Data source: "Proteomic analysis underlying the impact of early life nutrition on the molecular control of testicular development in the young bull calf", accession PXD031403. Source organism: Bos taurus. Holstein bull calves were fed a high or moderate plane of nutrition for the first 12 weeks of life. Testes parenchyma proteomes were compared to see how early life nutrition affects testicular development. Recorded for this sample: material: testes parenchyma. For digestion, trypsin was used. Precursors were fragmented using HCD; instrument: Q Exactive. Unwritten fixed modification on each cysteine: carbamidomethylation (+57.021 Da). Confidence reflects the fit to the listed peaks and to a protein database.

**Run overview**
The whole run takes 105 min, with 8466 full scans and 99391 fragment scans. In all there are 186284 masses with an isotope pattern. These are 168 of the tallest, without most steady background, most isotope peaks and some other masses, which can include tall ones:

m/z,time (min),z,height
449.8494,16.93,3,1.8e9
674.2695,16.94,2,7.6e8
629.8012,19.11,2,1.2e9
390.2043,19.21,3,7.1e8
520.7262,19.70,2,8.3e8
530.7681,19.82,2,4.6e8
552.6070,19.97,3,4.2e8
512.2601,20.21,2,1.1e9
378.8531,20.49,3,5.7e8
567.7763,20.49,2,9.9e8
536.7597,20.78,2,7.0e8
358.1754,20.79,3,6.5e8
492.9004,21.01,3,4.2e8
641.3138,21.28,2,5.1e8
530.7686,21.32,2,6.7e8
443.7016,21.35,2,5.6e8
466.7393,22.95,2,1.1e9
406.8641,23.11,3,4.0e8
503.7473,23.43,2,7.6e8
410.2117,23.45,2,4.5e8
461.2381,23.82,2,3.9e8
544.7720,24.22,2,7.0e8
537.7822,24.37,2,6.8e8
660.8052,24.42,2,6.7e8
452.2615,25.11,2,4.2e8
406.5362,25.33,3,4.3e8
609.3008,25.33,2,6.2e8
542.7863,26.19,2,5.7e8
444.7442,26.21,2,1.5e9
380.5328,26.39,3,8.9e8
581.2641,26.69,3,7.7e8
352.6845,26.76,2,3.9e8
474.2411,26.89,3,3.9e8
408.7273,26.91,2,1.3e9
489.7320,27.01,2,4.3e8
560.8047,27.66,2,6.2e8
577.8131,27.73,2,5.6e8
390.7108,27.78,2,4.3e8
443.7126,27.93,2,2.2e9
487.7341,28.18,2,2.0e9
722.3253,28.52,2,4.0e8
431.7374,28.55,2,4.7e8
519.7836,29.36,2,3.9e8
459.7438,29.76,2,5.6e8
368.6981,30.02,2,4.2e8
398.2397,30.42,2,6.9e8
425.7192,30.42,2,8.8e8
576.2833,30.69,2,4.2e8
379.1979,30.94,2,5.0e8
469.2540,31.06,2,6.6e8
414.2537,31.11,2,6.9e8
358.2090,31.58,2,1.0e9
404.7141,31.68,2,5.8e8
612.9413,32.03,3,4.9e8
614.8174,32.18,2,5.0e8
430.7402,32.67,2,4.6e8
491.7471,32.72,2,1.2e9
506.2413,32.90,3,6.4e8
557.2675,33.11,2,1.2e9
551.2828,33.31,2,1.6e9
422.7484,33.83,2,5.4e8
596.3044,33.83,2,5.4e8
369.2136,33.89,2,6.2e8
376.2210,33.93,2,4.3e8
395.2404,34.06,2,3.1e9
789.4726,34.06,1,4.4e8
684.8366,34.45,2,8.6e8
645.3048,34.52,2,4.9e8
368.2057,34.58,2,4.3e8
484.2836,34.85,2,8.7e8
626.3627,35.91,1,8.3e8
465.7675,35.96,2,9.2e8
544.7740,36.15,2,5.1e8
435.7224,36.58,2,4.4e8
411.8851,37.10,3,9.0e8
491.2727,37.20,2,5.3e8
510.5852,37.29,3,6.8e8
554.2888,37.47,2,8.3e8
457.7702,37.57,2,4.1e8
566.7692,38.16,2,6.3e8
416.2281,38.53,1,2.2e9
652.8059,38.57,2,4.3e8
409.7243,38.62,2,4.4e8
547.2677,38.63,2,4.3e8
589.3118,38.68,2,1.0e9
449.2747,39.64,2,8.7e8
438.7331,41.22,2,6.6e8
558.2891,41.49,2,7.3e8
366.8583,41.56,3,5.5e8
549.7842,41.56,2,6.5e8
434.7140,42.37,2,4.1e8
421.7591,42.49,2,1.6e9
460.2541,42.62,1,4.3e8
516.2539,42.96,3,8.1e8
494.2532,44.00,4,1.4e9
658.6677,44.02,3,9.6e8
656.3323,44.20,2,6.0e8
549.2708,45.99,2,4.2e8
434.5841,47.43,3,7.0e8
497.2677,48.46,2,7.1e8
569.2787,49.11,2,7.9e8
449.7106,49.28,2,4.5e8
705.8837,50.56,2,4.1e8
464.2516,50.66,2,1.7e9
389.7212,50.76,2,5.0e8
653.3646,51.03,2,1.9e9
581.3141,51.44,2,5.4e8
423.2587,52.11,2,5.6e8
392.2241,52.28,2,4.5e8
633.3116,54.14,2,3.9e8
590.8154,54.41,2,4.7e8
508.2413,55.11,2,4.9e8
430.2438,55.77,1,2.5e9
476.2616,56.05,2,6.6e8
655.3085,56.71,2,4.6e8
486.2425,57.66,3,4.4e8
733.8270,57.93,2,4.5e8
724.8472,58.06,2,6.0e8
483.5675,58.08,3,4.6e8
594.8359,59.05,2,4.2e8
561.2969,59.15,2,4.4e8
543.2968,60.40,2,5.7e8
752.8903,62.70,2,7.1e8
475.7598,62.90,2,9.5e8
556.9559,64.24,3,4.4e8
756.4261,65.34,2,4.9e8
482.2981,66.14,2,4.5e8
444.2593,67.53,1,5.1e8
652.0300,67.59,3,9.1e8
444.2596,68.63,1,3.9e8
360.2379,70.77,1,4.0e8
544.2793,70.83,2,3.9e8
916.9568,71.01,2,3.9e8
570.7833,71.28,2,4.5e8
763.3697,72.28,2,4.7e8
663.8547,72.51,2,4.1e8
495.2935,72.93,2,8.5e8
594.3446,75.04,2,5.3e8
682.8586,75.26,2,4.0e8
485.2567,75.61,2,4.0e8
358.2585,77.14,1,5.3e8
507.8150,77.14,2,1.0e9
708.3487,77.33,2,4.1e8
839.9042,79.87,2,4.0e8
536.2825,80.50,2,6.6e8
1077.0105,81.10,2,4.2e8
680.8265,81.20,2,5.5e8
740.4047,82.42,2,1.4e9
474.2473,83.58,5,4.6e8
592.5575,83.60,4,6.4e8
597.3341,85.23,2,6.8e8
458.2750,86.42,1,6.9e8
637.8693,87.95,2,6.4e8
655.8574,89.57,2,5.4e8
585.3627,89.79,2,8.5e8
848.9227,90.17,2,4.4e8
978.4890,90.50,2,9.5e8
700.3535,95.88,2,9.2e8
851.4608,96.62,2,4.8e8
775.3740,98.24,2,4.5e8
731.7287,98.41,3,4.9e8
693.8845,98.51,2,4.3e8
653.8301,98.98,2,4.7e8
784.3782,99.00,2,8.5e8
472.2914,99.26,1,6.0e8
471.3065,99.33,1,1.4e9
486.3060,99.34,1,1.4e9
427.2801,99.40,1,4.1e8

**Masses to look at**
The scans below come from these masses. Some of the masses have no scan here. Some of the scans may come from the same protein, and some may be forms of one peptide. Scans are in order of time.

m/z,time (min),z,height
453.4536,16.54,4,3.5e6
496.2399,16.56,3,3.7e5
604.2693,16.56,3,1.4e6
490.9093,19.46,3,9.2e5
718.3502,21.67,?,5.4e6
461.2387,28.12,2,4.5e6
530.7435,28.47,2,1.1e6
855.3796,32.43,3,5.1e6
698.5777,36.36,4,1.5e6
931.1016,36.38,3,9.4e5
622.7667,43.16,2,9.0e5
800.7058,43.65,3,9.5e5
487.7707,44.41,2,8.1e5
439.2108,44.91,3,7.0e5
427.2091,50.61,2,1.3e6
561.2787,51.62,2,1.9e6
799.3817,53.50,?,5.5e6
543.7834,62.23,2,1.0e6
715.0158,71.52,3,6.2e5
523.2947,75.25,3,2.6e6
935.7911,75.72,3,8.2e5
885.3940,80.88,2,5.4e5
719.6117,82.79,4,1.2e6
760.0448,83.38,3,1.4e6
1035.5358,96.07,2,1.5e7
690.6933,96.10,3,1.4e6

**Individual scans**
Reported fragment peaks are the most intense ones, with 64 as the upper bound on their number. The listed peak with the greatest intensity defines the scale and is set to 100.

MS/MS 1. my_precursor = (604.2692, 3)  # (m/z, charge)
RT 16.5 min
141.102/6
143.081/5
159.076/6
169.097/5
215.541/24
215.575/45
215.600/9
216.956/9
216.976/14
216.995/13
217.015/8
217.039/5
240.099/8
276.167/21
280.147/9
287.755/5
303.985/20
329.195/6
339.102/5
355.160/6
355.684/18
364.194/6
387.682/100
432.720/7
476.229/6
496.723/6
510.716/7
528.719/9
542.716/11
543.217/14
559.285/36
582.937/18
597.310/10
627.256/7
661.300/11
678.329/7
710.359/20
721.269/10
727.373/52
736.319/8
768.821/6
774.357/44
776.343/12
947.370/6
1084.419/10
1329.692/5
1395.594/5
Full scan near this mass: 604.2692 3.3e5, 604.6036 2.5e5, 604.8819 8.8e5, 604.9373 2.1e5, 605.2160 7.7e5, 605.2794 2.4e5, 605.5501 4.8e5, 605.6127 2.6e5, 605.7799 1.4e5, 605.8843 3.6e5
ID: [+42.0106]-M[+15.9949]EHHQPEHPAPGETR
Conf.: strong, 90%
Assigned peaks: 727.373 y7; 559.285 y5; 276.167 y2; 582.937 prec-CH4SO+++; 543.217 b8++ isotope; 542.716 b8++; 721.269 b5; 1084.419 b8; 280.147 y5++; 678.329 y12++; 432.720 y8++; 355.160 internal-QPE; 364.194 y7++; 947.370 b7

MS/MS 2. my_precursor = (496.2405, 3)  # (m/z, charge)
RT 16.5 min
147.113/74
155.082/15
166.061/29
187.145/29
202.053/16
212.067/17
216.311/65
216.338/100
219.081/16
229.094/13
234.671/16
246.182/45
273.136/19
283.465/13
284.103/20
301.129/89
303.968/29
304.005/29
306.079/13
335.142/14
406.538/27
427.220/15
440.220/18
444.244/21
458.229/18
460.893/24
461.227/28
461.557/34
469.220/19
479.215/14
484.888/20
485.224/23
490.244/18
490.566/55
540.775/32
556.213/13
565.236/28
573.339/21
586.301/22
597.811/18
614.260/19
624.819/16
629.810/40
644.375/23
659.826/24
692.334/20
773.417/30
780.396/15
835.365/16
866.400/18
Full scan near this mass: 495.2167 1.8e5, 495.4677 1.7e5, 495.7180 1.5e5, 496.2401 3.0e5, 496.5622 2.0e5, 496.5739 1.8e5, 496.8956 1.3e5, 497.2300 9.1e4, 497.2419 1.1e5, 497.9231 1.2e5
ID: NNSHM[+15.9949]NREEVIK
Conf.: strong, 90%
Assigned peaks: 147.113 y1; 490.566 prec-NH3+++; 629.810 y10++; 586.301 y9++; 444.244 y7++; 614.260 b10++; 490.244 prec-H2O+++; 458.229 y11+++; 597.811 y10-CH4SO++; 212.067 b2-NH3; 556.213 b9-NH3++; 229.094 b2

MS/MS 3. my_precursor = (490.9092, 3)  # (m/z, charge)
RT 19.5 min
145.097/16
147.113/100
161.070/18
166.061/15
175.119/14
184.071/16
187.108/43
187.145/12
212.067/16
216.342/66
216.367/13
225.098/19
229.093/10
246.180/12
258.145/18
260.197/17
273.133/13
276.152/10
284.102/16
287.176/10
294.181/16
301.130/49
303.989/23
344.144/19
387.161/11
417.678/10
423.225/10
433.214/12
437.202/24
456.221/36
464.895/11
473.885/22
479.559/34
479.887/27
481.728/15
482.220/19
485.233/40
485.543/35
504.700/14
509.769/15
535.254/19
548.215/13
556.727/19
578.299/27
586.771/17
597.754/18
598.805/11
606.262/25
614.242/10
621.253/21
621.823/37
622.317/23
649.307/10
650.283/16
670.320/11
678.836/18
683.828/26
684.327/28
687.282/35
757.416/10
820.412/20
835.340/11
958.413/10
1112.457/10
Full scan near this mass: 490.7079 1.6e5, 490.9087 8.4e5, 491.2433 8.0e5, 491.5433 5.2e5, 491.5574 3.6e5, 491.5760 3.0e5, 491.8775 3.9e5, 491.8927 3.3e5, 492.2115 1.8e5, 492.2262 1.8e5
Against scan 2, this peptide measures about 15.99 Da lighter. Shared peaks include that scan's b2 and y1. Moved by the same mass, divided by the ion's charge: that scan's b10++ to 606.262, y9++ to 578.299, y10++ to 621.823.
ID: NNSHMNREEVIK
Conf.: very strong, 99%
Assigned peaks: 147.113 y1; 485.233 prec-NH3+++; 621.823 y10++; 578.299 y9++; 606.262 b10++; 556.727 b9++; 597.754 b10-NH3++; 678.836 y11++; 260.197 y2; 284.102 b5-NH3++; 212.067 b2-NH3; 509.769 y8++; 548.215 b9-NH3++; 670.320 y11-NH3++; 1112.457 b9; 229.093 b2

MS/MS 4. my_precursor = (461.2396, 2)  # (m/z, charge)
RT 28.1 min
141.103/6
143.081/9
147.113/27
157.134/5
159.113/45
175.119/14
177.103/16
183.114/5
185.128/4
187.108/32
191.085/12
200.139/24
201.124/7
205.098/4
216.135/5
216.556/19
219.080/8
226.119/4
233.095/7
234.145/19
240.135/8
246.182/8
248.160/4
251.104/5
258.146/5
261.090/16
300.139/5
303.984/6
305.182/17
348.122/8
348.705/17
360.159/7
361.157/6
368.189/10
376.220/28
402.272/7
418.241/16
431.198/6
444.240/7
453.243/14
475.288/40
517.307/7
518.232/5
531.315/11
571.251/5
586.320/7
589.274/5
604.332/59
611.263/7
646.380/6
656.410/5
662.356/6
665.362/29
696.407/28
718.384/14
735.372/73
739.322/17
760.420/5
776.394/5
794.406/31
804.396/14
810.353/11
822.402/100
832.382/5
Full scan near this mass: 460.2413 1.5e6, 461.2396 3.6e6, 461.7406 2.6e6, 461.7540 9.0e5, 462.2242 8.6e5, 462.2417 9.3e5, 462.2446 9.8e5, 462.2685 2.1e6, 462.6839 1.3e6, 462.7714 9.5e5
ID: VSMEVAASK
Conf.: very strong, 99%
Assigned peaks: 822.402 y8; 735.372 y7; 604.332 y6; 159.113 a2; 475.288 y5; 187.108 b2; 376.220 y4; 147.113 y1; 234.145 y2; 305.182 y3; 261.090 internal-ME; 804.396 y8-H2O; 191.085 internal-SM-CO; 368.189 y7++; 143.081 internal-AA; 348.122 internal-SME; 219.080 internal-SM; 586.320 y6-H2O; 360.159 internal-MEV; 233.095 internal-ME-CO; 431.198 internal-MEVA; 216.135 y2-H2O; 300.139 b3-H2O

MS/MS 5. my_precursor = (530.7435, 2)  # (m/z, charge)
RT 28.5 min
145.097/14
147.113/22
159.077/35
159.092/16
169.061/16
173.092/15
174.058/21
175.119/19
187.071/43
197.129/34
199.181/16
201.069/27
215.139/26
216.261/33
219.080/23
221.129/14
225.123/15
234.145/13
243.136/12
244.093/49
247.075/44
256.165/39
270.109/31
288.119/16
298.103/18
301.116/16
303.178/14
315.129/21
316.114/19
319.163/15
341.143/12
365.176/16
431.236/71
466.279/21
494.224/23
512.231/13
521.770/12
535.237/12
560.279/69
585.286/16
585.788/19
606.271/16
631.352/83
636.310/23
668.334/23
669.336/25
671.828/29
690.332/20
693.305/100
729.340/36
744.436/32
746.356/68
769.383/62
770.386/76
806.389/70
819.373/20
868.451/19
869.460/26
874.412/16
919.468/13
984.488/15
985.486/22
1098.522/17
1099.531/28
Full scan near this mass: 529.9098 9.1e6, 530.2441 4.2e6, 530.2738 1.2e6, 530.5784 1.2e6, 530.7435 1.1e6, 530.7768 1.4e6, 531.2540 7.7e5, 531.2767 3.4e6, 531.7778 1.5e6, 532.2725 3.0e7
ID: DAGAWGAEQR
Conf.: very strong, 99%
Assigned peaks: 560.279 y5; 746.356 y6; 244.093 b3; 187.071 b2; 159.077 a2; 315.129 b4; 175.119 y1; 874.412 y8; 159.092 immonium W; 169.061 b2-H2O; 303.178 y2
Apparently also in the isolation window: AAIISAEGDSK (2+, m/z 531.28): 147.113 y1; 234.145 y2; 256.165 b3; 535.237 y5; 606.271 y6; 693.305 y7; 806.389 y8; 919.468 y9

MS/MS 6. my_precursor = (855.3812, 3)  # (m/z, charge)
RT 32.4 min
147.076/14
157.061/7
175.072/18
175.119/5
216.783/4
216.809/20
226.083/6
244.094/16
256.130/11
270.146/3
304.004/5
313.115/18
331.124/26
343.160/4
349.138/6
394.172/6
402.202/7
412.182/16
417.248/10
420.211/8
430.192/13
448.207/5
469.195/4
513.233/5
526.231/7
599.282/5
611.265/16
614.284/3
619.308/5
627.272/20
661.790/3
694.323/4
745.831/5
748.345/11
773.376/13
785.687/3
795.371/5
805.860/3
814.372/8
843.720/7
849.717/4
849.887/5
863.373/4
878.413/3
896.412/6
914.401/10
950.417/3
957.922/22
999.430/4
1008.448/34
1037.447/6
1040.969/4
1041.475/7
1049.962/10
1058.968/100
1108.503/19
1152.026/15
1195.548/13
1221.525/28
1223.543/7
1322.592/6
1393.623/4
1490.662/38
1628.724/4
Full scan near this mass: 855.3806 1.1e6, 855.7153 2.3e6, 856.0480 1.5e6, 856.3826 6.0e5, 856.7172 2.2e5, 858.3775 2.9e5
ID: SSSSVTTSEAHPATPSSSDESDLER
Conf.: very strong, 99%
Assigned peaks: 1058.968 y20++; 1490.662 y14; 1008.448 y19++; 1221.525 y11; 331.124 b4-H2O; 957.922 y18++; 1108.503 y21++; 175.072 b2; 244.094 b3-H2O; 611.265 y11++; 1152.026 y22++; 147.076 a2; 430.192 b5-H2O; 1195.548 y23++; 748.345 y6; 1049.962 y20-H2O++; 914.401 y17++; 417.248 y3; 420.211 a5; 814.372 y15++; 157.061 b2-H2O; 1037.447 y9; 1322.592 y12; 349.138 b4; 745.831 y14++; 619.308 y5; 849.887 y16++; 175.119 y1; 448.207 b5; 1393.623 y13; 849.717 prec-NH3+++; 863.373 y7; 999.430 y19-H2O++; 950.417 y8; 805.860 y15-NH3++; 270.146 internal-PAT; 661.790 y12++

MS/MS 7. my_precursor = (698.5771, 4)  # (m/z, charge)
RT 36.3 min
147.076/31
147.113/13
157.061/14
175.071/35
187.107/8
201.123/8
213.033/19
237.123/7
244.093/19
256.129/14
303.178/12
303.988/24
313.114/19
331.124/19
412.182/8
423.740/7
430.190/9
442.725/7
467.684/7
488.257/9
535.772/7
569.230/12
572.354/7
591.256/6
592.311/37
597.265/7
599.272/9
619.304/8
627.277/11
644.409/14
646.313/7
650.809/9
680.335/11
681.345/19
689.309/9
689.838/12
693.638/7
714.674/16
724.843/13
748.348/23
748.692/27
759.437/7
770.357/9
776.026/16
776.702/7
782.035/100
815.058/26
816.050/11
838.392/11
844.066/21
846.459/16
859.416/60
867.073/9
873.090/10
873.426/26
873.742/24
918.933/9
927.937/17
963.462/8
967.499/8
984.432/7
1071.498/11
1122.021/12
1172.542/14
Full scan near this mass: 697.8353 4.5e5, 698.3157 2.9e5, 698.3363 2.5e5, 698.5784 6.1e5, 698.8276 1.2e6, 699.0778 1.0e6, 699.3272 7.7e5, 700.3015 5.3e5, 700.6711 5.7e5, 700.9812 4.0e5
Compared with scan 6, this peptide measures about 227.16 Da heavier. The peaks in common include that scan's b2. Shifted by that mass, divided by the ion's charge: that scan's y3 to 644.409 (y5 here), y5 to 846.459 (y7 here), y11++ to 724.843 (y13++ here), y14++ to 859.416 (y16++ here), y15++ to 927.937 (y17++ here).
ID: SSSSVTTSEAHPATPSSSDESDLERVK
Conf.: very strong, 99%
Assigned peaks: 782.035 y22+++; 859.416 y16++; 175.071 b2; 147.076 a2; 815.058 y23+++; 873.426 y25+++ isotope; 748.348 y21+++; 844.066 y24+++; 244.093 b3-H2O; 331.124 b4-H2O; 927.937 y17++; 846.459 y7; 714.674 y20+++; 157.061 b2-H2O; 1172.542 y22++; 644.409 y5; 147.113 y1; 724.843 y13++; 1122.021 y21++; 1071.498 y20++; 873.090 y25+++; 430.190 b5-H2O; 488.257 y8++; 918.933 y17-H2O++; 201.123 internal-VT; 187.107 internal-SV; 963.462 y18++; 759.437 y6; 423.740 y7++

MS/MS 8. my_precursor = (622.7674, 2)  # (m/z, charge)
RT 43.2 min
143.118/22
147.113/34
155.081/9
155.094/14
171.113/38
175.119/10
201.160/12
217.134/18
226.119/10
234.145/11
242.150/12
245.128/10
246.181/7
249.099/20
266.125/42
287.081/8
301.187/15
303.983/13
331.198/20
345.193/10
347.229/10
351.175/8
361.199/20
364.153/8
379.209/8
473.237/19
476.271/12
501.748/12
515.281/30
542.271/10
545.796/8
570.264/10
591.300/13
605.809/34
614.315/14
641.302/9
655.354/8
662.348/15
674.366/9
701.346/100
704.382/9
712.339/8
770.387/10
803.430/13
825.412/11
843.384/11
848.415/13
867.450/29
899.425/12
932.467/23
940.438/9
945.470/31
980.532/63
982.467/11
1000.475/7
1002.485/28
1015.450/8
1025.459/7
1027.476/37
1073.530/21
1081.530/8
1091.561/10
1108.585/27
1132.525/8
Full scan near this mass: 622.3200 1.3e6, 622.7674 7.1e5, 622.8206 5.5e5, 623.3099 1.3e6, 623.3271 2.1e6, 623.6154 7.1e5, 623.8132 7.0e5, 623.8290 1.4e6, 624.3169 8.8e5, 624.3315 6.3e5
ID: GSCDYFPSPSK
Conf.: strong, 90%
Assigned peaks: 147.113 y1; 515.281 y5; 331.198 y3; 662.348 y6; 825.412 y7; 234.145 y2; 940.438 y8; 287.081 b3-H2O
Apparently also in the isolation window: HQLYIDETVK (2+, m/z 623.33): 246.181 y2; 266.125 b2; 347.229 y3; 379.209 b3; 476.271 y4; 542.271 b4; 591.300 y5; 655.354 b5; 704.382 y6; 899.425 b7; 980.532 y8; 1000.475 b8; 1108.585 y9

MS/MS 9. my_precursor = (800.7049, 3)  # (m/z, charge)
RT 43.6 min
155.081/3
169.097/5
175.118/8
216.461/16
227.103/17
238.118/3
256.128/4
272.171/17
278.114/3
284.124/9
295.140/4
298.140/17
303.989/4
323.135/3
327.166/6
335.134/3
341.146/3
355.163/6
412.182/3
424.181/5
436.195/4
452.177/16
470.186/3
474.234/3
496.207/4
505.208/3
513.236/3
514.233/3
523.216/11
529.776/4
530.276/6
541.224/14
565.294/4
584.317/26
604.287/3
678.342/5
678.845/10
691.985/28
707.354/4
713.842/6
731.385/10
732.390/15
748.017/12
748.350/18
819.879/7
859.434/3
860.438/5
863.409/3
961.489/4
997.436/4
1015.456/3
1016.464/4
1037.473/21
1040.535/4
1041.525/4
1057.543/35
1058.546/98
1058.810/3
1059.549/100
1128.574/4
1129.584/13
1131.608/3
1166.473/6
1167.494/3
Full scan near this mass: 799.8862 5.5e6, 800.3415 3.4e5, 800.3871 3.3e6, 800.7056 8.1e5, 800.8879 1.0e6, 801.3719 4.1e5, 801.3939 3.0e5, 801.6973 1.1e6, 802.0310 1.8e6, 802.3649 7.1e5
ID: ASPAPGSGHPDGPGTHLEMNSLDR
Conf.: weak, 60%
Assigned peaks: 1037.473 y20++; 748.350 y22+++ isotope; 748.017 y22+++; 175.118 y1; 819.879 y15++; 327.166 b4; 713.842 y13++; 424.181 y7-NH3++; 256.128 b3; 238.118 b3-H2O

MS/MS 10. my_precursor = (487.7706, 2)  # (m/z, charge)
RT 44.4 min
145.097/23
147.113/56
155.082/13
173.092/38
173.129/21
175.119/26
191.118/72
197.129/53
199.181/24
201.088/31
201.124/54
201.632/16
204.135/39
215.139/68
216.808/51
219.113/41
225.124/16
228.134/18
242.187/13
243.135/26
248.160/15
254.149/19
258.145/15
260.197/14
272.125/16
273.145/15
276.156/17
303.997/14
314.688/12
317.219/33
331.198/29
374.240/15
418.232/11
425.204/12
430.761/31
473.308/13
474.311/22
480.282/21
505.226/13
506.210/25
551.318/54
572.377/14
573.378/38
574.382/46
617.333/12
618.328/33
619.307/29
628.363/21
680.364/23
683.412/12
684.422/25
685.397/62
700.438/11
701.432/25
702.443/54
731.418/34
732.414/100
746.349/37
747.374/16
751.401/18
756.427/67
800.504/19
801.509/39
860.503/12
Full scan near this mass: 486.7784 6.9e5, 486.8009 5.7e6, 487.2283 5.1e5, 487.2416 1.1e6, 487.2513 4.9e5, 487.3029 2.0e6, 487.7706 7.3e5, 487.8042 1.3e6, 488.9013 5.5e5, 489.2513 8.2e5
ID: AFAGPLSPSK
Conf.: very strong, 99%
Assigned peaks: 191.118 a2; 756.427 y8; 685.397 y7; 147.113 y1; 219.113 b2; 331.198 y3; 628.363 y6; 314.688 y6++; 418.232 y4
Apparently also in the isolation window: ATVQVVGGLK (2+, m/z 486.30): 173.092 b2; 260.197 y2; 317.219 y3; 374.240 y4; 473.308 y5; 572.377 y6; 700.438 y7

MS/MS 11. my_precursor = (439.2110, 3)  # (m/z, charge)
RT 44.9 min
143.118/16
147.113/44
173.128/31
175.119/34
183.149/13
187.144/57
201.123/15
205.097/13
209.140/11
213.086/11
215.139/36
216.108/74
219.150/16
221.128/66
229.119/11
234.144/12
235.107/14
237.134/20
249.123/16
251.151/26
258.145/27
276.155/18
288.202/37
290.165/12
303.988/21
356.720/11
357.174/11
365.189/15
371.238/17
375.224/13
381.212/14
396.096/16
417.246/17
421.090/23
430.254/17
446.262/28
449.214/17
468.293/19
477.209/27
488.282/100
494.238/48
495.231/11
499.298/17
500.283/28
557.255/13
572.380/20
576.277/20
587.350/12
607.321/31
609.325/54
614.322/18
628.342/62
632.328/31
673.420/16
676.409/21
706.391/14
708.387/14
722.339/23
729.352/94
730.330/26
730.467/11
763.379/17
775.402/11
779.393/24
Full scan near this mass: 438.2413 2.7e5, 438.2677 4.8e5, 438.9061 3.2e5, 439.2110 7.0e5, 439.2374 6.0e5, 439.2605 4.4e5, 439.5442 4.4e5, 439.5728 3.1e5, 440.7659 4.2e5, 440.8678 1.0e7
ID: EEVHVPDEFSK
Conf.: weak, 55%
Assigned peaks: 147.113 y1; 477.209 b4-H2O; 722.339 y6; 576.277 b5-H2O; 381.212 y3; 234.144 y2
Apparently also in the isolation window: RTLENDVAELR (3+, m/z 439.24): 175.119 y1; 288.202 y2; 371.238 b3; 417.246 y3; 488.282 y4; 500.283 b4; 587.350 y5; 614.322 b5; 729.352 b6

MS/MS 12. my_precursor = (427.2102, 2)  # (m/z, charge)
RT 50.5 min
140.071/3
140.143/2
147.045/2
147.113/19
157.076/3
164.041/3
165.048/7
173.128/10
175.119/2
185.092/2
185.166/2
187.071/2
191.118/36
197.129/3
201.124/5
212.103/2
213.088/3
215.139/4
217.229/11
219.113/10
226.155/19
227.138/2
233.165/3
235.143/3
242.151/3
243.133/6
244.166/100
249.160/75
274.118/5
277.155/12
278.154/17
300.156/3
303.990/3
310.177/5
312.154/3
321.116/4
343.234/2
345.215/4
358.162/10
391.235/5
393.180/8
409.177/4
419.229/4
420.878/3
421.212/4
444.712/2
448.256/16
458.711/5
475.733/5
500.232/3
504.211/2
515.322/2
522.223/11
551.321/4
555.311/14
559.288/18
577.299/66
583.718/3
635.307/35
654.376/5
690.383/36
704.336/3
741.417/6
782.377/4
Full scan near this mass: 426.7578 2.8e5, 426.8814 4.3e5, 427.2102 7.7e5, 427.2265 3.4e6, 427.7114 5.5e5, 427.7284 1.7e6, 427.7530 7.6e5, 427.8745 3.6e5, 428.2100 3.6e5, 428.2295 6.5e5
ID: AFLEDMK
Conf.: very strong, 99%
Assigned peaks: 191.118 a2; 635.307 y5; 147.113 y1; 278.154 y2; 522.223 y4; 358.162 internal-LED; 219.113 b2; 393.180 y3; 782.377 y6; 504.211 y4-H2O
Apparently also in the isolation window: YLEGFPK (2+, m/z 427.23): 244.166 y2; 277.155 b2; 391.235 y3; 448.256 y4; 577.299 y5; 690.383 y6

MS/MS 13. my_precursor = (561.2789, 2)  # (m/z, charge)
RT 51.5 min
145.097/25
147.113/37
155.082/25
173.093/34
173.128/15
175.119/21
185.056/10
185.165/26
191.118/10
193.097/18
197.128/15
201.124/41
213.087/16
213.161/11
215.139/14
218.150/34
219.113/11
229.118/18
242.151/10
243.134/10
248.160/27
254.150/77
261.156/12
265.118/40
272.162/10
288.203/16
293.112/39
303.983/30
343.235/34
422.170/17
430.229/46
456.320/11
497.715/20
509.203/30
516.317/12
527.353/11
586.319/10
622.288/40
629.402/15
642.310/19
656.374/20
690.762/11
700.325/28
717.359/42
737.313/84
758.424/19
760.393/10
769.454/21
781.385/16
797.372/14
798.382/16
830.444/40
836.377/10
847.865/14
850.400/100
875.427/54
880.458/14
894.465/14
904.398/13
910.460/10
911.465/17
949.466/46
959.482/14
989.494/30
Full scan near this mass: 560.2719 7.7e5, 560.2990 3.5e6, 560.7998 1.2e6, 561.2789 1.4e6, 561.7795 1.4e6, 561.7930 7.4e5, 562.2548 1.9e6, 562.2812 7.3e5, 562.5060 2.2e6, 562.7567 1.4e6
ID: ATVLDLSCN[+0.9840]K
Conf.: very strong, 99%
Assigned peaks: 850.400 y7; 737.313 y6; 254.150 b3-H2O; 949.466 y8; 622.288 y5; 147.113 y1; 173.093 b2; 509.203 y4; 145.097 a2; 155.082 b2-H2O; 422.170 y3; 272.162 b3

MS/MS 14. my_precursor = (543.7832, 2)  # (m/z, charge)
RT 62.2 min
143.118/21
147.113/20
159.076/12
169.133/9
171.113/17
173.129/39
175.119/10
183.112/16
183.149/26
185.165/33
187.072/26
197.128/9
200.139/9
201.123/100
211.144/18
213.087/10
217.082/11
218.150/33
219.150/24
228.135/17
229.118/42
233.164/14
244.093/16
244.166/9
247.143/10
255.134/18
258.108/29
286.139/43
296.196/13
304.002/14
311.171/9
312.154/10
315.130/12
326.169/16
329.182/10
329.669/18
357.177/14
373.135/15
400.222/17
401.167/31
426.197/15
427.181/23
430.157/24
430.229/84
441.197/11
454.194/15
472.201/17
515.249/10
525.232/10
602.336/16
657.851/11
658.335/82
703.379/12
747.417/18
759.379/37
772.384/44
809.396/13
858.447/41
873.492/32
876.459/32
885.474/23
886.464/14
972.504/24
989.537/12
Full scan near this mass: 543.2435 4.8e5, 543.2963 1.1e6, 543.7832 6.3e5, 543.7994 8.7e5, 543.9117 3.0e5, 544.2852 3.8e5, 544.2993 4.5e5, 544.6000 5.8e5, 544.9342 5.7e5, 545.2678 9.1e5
ID: DIVTPEAWR
Conf.: very strong, 98%
Assigned peaks: 201.123 a2; 658.335 y5; 229.118 b2; 858.447 y7; 759.379 y6; 329.669 y5++; 175.119 y1
Apparently also in the isolation window: LSLNIDPDAK (2+, m/z 543.30): 147.113 y1; 218.150 y2; 430.229 y4; 772.384 y7; 885.474 y8; 972.504 y9

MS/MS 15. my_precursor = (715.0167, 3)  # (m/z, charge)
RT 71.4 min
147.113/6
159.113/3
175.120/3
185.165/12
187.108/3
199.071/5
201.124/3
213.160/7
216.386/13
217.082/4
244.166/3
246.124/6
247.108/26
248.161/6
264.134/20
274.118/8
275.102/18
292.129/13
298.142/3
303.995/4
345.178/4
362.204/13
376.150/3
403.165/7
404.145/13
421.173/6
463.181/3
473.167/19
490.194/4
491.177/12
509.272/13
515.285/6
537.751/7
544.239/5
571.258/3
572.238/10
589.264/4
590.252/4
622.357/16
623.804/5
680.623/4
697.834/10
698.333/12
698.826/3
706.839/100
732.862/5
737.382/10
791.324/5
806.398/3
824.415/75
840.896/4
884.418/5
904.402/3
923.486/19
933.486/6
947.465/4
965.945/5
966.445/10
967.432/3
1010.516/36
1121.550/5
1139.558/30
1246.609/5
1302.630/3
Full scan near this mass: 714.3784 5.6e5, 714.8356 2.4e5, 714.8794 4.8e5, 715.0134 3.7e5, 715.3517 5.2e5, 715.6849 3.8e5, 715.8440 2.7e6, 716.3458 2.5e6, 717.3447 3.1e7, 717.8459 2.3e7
ID: VLYSSEAFPTN[+0.9840]FRDPEAAK
Conf.: strong, 85%
Assigned peaks: 185.165 a2; 966.445 y17++ isotope; 213.160 b2; 515.285 y5; 147.113 y1; 933.486 y8; 965.945 y17++; 1246.609 y11; 623.804 y11++; 884.418 y16++; 732.862 y13++; 840.896 y15++; 201.124 y2-NH3

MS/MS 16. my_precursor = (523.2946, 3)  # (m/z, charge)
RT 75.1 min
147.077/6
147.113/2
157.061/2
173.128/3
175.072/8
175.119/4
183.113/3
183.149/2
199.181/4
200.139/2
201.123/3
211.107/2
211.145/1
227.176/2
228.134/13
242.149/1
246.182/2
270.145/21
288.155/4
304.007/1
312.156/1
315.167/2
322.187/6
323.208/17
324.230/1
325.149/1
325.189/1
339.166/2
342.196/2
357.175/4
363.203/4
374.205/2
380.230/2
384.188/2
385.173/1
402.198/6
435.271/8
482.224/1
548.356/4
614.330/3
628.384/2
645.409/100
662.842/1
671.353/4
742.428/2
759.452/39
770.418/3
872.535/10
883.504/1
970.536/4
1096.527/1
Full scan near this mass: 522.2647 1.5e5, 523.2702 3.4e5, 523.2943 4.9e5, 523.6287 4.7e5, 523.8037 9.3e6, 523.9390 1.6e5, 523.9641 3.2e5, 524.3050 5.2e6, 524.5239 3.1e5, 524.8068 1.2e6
ID: LLNPDELREEIVK
Conf.: strong, 90%
Assigned peaks: 323.208 b3-H2O; 671.353 y11++; 199.181 a2; 614.330 y10++; 147.113 y1; 246.182 y2; 227.176 b2; 662.842 y11-NH3++
Apparently also in the isolation window: SSLNPILFR (2+, m/z 523.80): 175.072 b2; 175.119 y1; 288.155 b3; 322.187 y2; 402.198 b4; 435.271 y3; 548.356 y4; 645.409 y5; 759.452 y6; 872.535 y7

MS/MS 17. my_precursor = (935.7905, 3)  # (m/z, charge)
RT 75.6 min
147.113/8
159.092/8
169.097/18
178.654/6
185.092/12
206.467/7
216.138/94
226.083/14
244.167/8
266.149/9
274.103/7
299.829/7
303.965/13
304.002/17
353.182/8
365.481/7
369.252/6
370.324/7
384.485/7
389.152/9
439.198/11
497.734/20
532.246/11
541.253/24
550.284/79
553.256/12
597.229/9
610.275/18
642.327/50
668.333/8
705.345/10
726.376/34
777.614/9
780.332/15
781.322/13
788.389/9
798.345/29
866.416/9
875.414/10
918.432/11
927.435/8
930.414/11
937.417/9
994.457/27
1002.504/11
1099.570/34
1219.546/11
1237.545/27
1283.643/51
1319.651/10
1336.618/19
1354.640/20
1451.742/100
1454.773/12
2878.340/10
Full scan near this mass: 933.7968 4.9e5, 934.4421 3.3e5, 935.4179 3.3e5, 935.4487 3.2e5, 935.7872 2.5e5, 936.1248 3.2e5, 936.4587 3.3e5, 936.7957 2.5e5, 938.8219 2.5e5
ID: QPSWDPSPVSSSVPAPSPPSITADSPSK
Conf.: strong, 90%
Assigned peaks: 1451.742 y15; 216.138 y2-H2O; 550.284 y11++; 1283.643 y13; 642.327 y13++; 726.376 y15++; 1099.570 y11; 798.345 b7; 1237.545 b12-H2O; 994.457 b9; 1354.640 b13; 1336.618 b13-H2O; 169.097 internal-PA; 780.332 b7-H2O; 781.322 b7-NH3; 185.092 internal-PS; 1002.504 y10; 705.345 y7; 597.229 b5-NH3; 266.149 internal-PAP; 159.092 immonium W; 147.113 y1; 353.182 internal-PAPS; 274.103 internal-ADS

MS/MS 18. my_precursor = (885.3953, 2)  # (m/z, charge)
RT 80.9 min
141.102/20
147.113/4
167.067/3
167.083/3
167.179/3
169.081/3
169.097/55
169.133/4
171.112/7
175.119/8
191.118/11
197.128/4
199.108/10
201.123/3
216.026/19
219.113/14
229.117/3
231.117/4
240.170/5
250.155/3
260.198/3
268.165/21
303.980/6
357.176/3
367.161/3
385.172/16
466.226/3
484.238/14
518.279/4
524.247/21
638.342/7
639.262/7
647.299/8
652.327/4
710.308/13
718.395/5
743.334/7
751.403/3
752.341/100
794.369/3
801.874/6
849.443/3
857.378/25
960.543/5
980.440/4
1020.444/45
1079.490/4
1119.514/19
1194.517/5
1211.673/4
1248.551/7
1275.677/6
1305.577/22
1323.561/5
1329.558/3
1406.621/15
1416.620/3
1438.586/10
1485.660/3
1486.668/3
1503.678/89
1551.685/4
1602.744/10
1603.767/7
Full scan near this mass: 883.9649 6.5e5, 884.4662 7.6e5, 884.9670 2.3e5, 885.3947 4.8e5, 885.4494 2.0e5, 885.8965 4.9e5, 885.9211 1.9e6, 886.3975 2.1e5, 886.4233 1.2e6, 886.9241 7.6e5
ID: AFLDEDDDMSLEEIK
Conf.: strong, 90%
Assigned peaks: 219.113 b2; 191.118 a2; 1438.586 y12; 1194.517 y10; 1323.561 y11; 718.395 y6; 1079.490 y9; 518.279 y4; 147.113 y1; 1551.685 y13; 260.198 y2; 849.443 y7
Apparently also in the isolation window: APVPTGEVYFADSFDR (2+, m/z 885.92): 169.097 b2; 175.119 y1; 268.165 b3; 524.247 y4; 652.327 b7; 710.308 y6; 751.403 b8; 857.378 y7; 1020.444 y8; 1119.514 y9; 1248.551 y10; 1305.577 y11; 1406.621 y12; 1503.678 y13; 1602.744 y14

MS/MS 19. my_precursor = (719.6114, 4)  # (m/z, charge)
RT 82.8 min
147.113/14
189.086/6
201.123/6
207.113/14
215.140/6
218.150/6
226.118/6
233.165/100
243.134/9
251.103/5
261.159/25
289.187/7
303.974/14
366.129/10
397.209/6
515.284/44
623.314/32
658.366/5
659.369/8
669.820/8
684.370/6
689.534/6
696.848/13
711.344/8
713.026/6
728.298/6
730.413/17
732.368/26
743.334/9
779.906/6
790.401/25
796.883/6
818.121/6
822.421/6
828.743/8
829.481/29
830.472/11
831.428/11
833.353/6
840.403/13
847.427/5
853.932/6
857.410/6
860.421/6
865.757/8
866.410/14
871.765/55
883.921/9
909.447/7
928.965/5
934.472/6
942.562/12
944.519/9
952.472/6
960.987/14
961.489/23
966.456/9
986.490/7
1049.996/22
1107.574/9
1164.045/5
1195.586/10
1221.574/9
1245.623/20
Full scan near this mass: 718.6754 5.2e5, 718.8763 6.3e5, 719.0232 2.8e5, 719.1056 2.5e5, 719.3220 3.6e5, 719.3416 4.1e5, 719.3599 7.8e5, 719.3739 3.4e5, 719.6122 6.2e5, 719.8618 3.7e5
ID: FIEDARVLYSSEAFPTNFRDPEAAK at M+2
Conf.: very strong, 99%
Assigned peaks: 233.165 a2; 871.765 y23+++; 515.284 y5; 623.314 y11++; 732.368 b6; 790.401 y21+++; 261.159 b2; 1245.623 y11; 147.113 y1; 840.403 y15++; 696.848 y12++; 831.428 b7; 883.921 y16++; 243.134 internal-IE; 944.519 b8; 1107.574 b9; 828.743 y22+++; 909.447 y24+++; 289.187 y3; 215.140 internal-IE-CO; 796.883 y14++; 201.123 y2-NH3; 218.150 y2; 251.103 internal-YS

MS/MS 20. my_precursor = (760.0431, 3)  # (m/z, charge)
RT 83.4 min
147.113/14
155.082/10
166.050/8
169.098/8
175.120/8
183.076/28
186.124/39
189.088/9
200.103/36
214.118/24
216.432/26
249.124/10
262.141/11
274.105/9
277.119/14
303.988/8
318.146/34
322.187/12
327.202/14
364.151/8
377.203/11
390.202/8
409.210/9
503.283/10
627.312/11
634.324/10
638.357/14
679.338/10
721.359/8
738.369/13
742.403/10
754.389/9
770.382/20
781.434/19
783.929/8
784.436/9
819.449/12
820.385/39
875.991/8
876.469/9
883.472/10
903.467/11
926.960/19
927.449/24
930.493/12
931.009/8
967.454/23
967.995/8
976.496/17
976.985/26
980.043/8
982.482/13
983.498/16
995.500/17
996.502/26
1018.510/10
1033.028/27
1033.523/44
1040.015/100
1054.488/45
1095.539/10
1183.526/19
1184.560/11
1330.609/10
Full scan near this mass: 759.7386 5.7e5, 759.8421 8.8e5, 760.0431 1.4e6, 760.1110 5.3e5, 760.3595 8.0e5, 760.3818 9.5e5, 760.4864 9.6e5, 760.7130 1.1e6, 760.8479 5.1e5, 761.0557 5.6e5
ID: AQSGEEDLRSPISGLTVEFDK
Conf.: very strong, 99%
Assigned peaks: 1040.015 y19++; 200.103 b2; 183.076 b2-NH3; 996.502 y18++; 781.434 y14++; 926.960 b18-NH3++; 995.500 y9; 147.113 y1; 738.369 y6; 903.467 y16++; 262.141 y2; 1095.539 y20-NH3++; 409.210 y3; 274.105 internal-SGE; 967.995 y17++

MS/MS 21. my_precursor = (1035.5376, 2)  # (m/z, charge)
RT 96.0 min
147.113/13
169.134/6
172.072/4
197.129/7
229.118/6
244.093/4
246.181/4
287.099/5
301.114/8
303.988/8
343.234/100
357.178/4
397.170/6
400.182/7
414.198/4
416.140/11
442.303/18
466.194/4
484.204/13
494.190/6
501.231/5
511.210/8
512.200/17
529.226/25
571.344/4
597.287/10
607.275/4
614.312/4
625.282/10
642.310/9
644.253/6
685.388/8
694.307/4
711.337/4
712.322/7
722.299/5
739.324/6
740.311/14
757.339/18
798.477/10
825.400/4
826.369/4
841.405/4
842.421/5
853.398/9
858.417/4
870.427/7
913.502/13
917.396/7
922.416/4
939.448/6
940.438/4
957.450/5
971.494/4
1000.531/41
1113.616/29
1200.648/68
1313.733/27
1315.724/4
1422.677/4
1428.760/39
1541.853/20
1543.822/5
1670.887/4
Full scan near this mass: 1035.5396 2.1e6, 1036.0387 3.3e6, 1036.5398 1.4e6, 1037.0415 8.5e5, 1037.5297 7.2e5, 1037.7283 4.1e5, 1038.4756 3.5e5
ID: LDGNELDLSLSDLNEVPVK
Conf.: very strong, 99%
Assigned peaks: 343.234 y3; 1200.648 y11; 1000.531 y9; 1428.760 y13; 1113.616 y10; 1313.733 y12; 529.226 b5; 1541.853 y14; 442.303 y4; 757.339 b7; 512.200 b5-NH3; 740.311 b7-NH3; 147.113 y1; 913.502 y8; 416.140 internal-DGNE; 625.282 b6-NH3; 798.477 y7; 642.310 b6; 853.398 b8-NH3; 685.388 y6; 301.114 internal-GNE; 511.210 b5-H2O; 870.427 b8; 197.129 internal-VP; 400.182 b4; 739.324 b7-H2O; 939.448 b9-H2O; 169.134 internal-VP-CO; 229.118 b2; 842.421 a8; 957.450 b9; 501.231 a5; 287.099 internal-DGN; 414.198 internal-GNEL; 172.072 internal-GN; 614.312 a6; 244.093 internal-NE; 1670.887 y15; 357.178 internal-NEL; 571.344 y5; 246.181 y2

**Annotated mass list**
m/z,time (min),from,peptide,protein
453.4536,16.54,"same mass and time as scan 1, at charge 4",[+42.0106]-M[+15.9949]EHHQPEHPAPGETR,MINDY1
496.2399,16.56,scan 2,NNSHM[+15.9949]NREEVIK,THUMPD1
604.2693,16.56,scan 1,[+42.0106]-M[+15.9949]EHHQPEHPAPGETR,MINDY1
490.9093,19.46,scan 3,NNSHMNREEVIK,THUMPD1
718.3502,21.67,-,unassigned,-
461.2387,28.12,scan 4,VSMEVAASK,AGPAT3
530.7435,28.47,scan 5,DAGAWGAEQR,LGALS1
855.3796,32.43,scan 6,SSSSVTTSEAHPATPSSSDESDLER,VASP
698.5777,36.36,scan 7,SSSSVTTSEAHPATPSSSDESDLERVK,VASP
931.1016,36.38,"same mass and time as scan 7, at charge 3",SSSSVTTSEAHPATPSSSDESDLERVK,VASP
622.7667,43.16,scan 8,GSCDYFPSPSK,ANKLE2
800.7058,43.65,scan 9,ASPAPGSGHPDGPGTHLEMNSLDR (uncertain),"TOMM70, if the peptide is right"
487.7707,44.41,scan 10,AFAGPLSPSK,ANKLE2
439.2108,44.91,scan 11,EEVHVPDEFSK (uncertain),"RTN4, if the peptide is right"
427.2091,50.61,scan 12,AFLEDMK,THUMPD1
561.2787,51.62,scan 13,ATVLDLSCN[+0.9840]K,LRRC59
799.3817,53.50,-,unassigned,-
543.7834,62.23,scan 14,DIVTPEAWR,ARID1B
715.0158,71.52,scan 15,VLYSSEAFPTN[+0.9840]FRDPEAAK,SERPINA3-4 (or a close relative)
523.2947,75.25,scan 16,LLNPDELREEIVK,ANKLE2
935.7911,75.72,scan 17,QPSWDPSPVSSSVPAPSPPSITADSPSK,RTN4
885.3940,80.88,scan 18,AFLDEDDDMSLEEIK,ANKLE2
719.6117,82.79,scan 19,FIEDARVLYSSEAFPTNFRDPEAAK at M+2,SERPINA3-4 (or a close relative)
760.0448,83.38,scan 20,AQSGEEDLRSPISGLTVEFDK,ANKLE2
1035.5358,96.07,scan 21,LDGNELDLSLSDLNEVPVK,LRRC59
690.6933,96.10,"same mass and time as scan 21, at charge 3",LDGNELDLSLSDLNEVPVK,LRRC59

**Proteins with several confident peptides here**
- Scans 2, 3 and 12: 2 peptides of THUMP domain-containing protein 1 (THUMPD1, Q24K03). These scans cover residues 171-177 and 204-215 of its 357 residues.
- Scans 6 and 7: 2 peptides of Vasodilator-stimulated phosphoprotein (VASP, Q2TA49). These scans cover residues 325-351 of its 383 residues.
- Scans 8, 10, 16, 18 and 20: 5 peptides of Ankyrin repeat and LEM domain-containing protein 2 (ANKLE2, E1BFD1). These scans cover residues 76-88, 259-269, 525-534, 647-661 and 726-746 of its 1017 residues.
- Scans 13 and 21: 2 peptides of Leucine-rich repeat-containing protein 59 (LRRC59, Q5E9X4). These scans cover residues 15-33 and 41-50 of its 306 residues.
- Scans 15 and 19: 2 peptides of Serpin A3-4 (SERPINA3-4, A2I7N0). These scans cover residues 147-171 of its 411 residues. Each could also come from a close relative.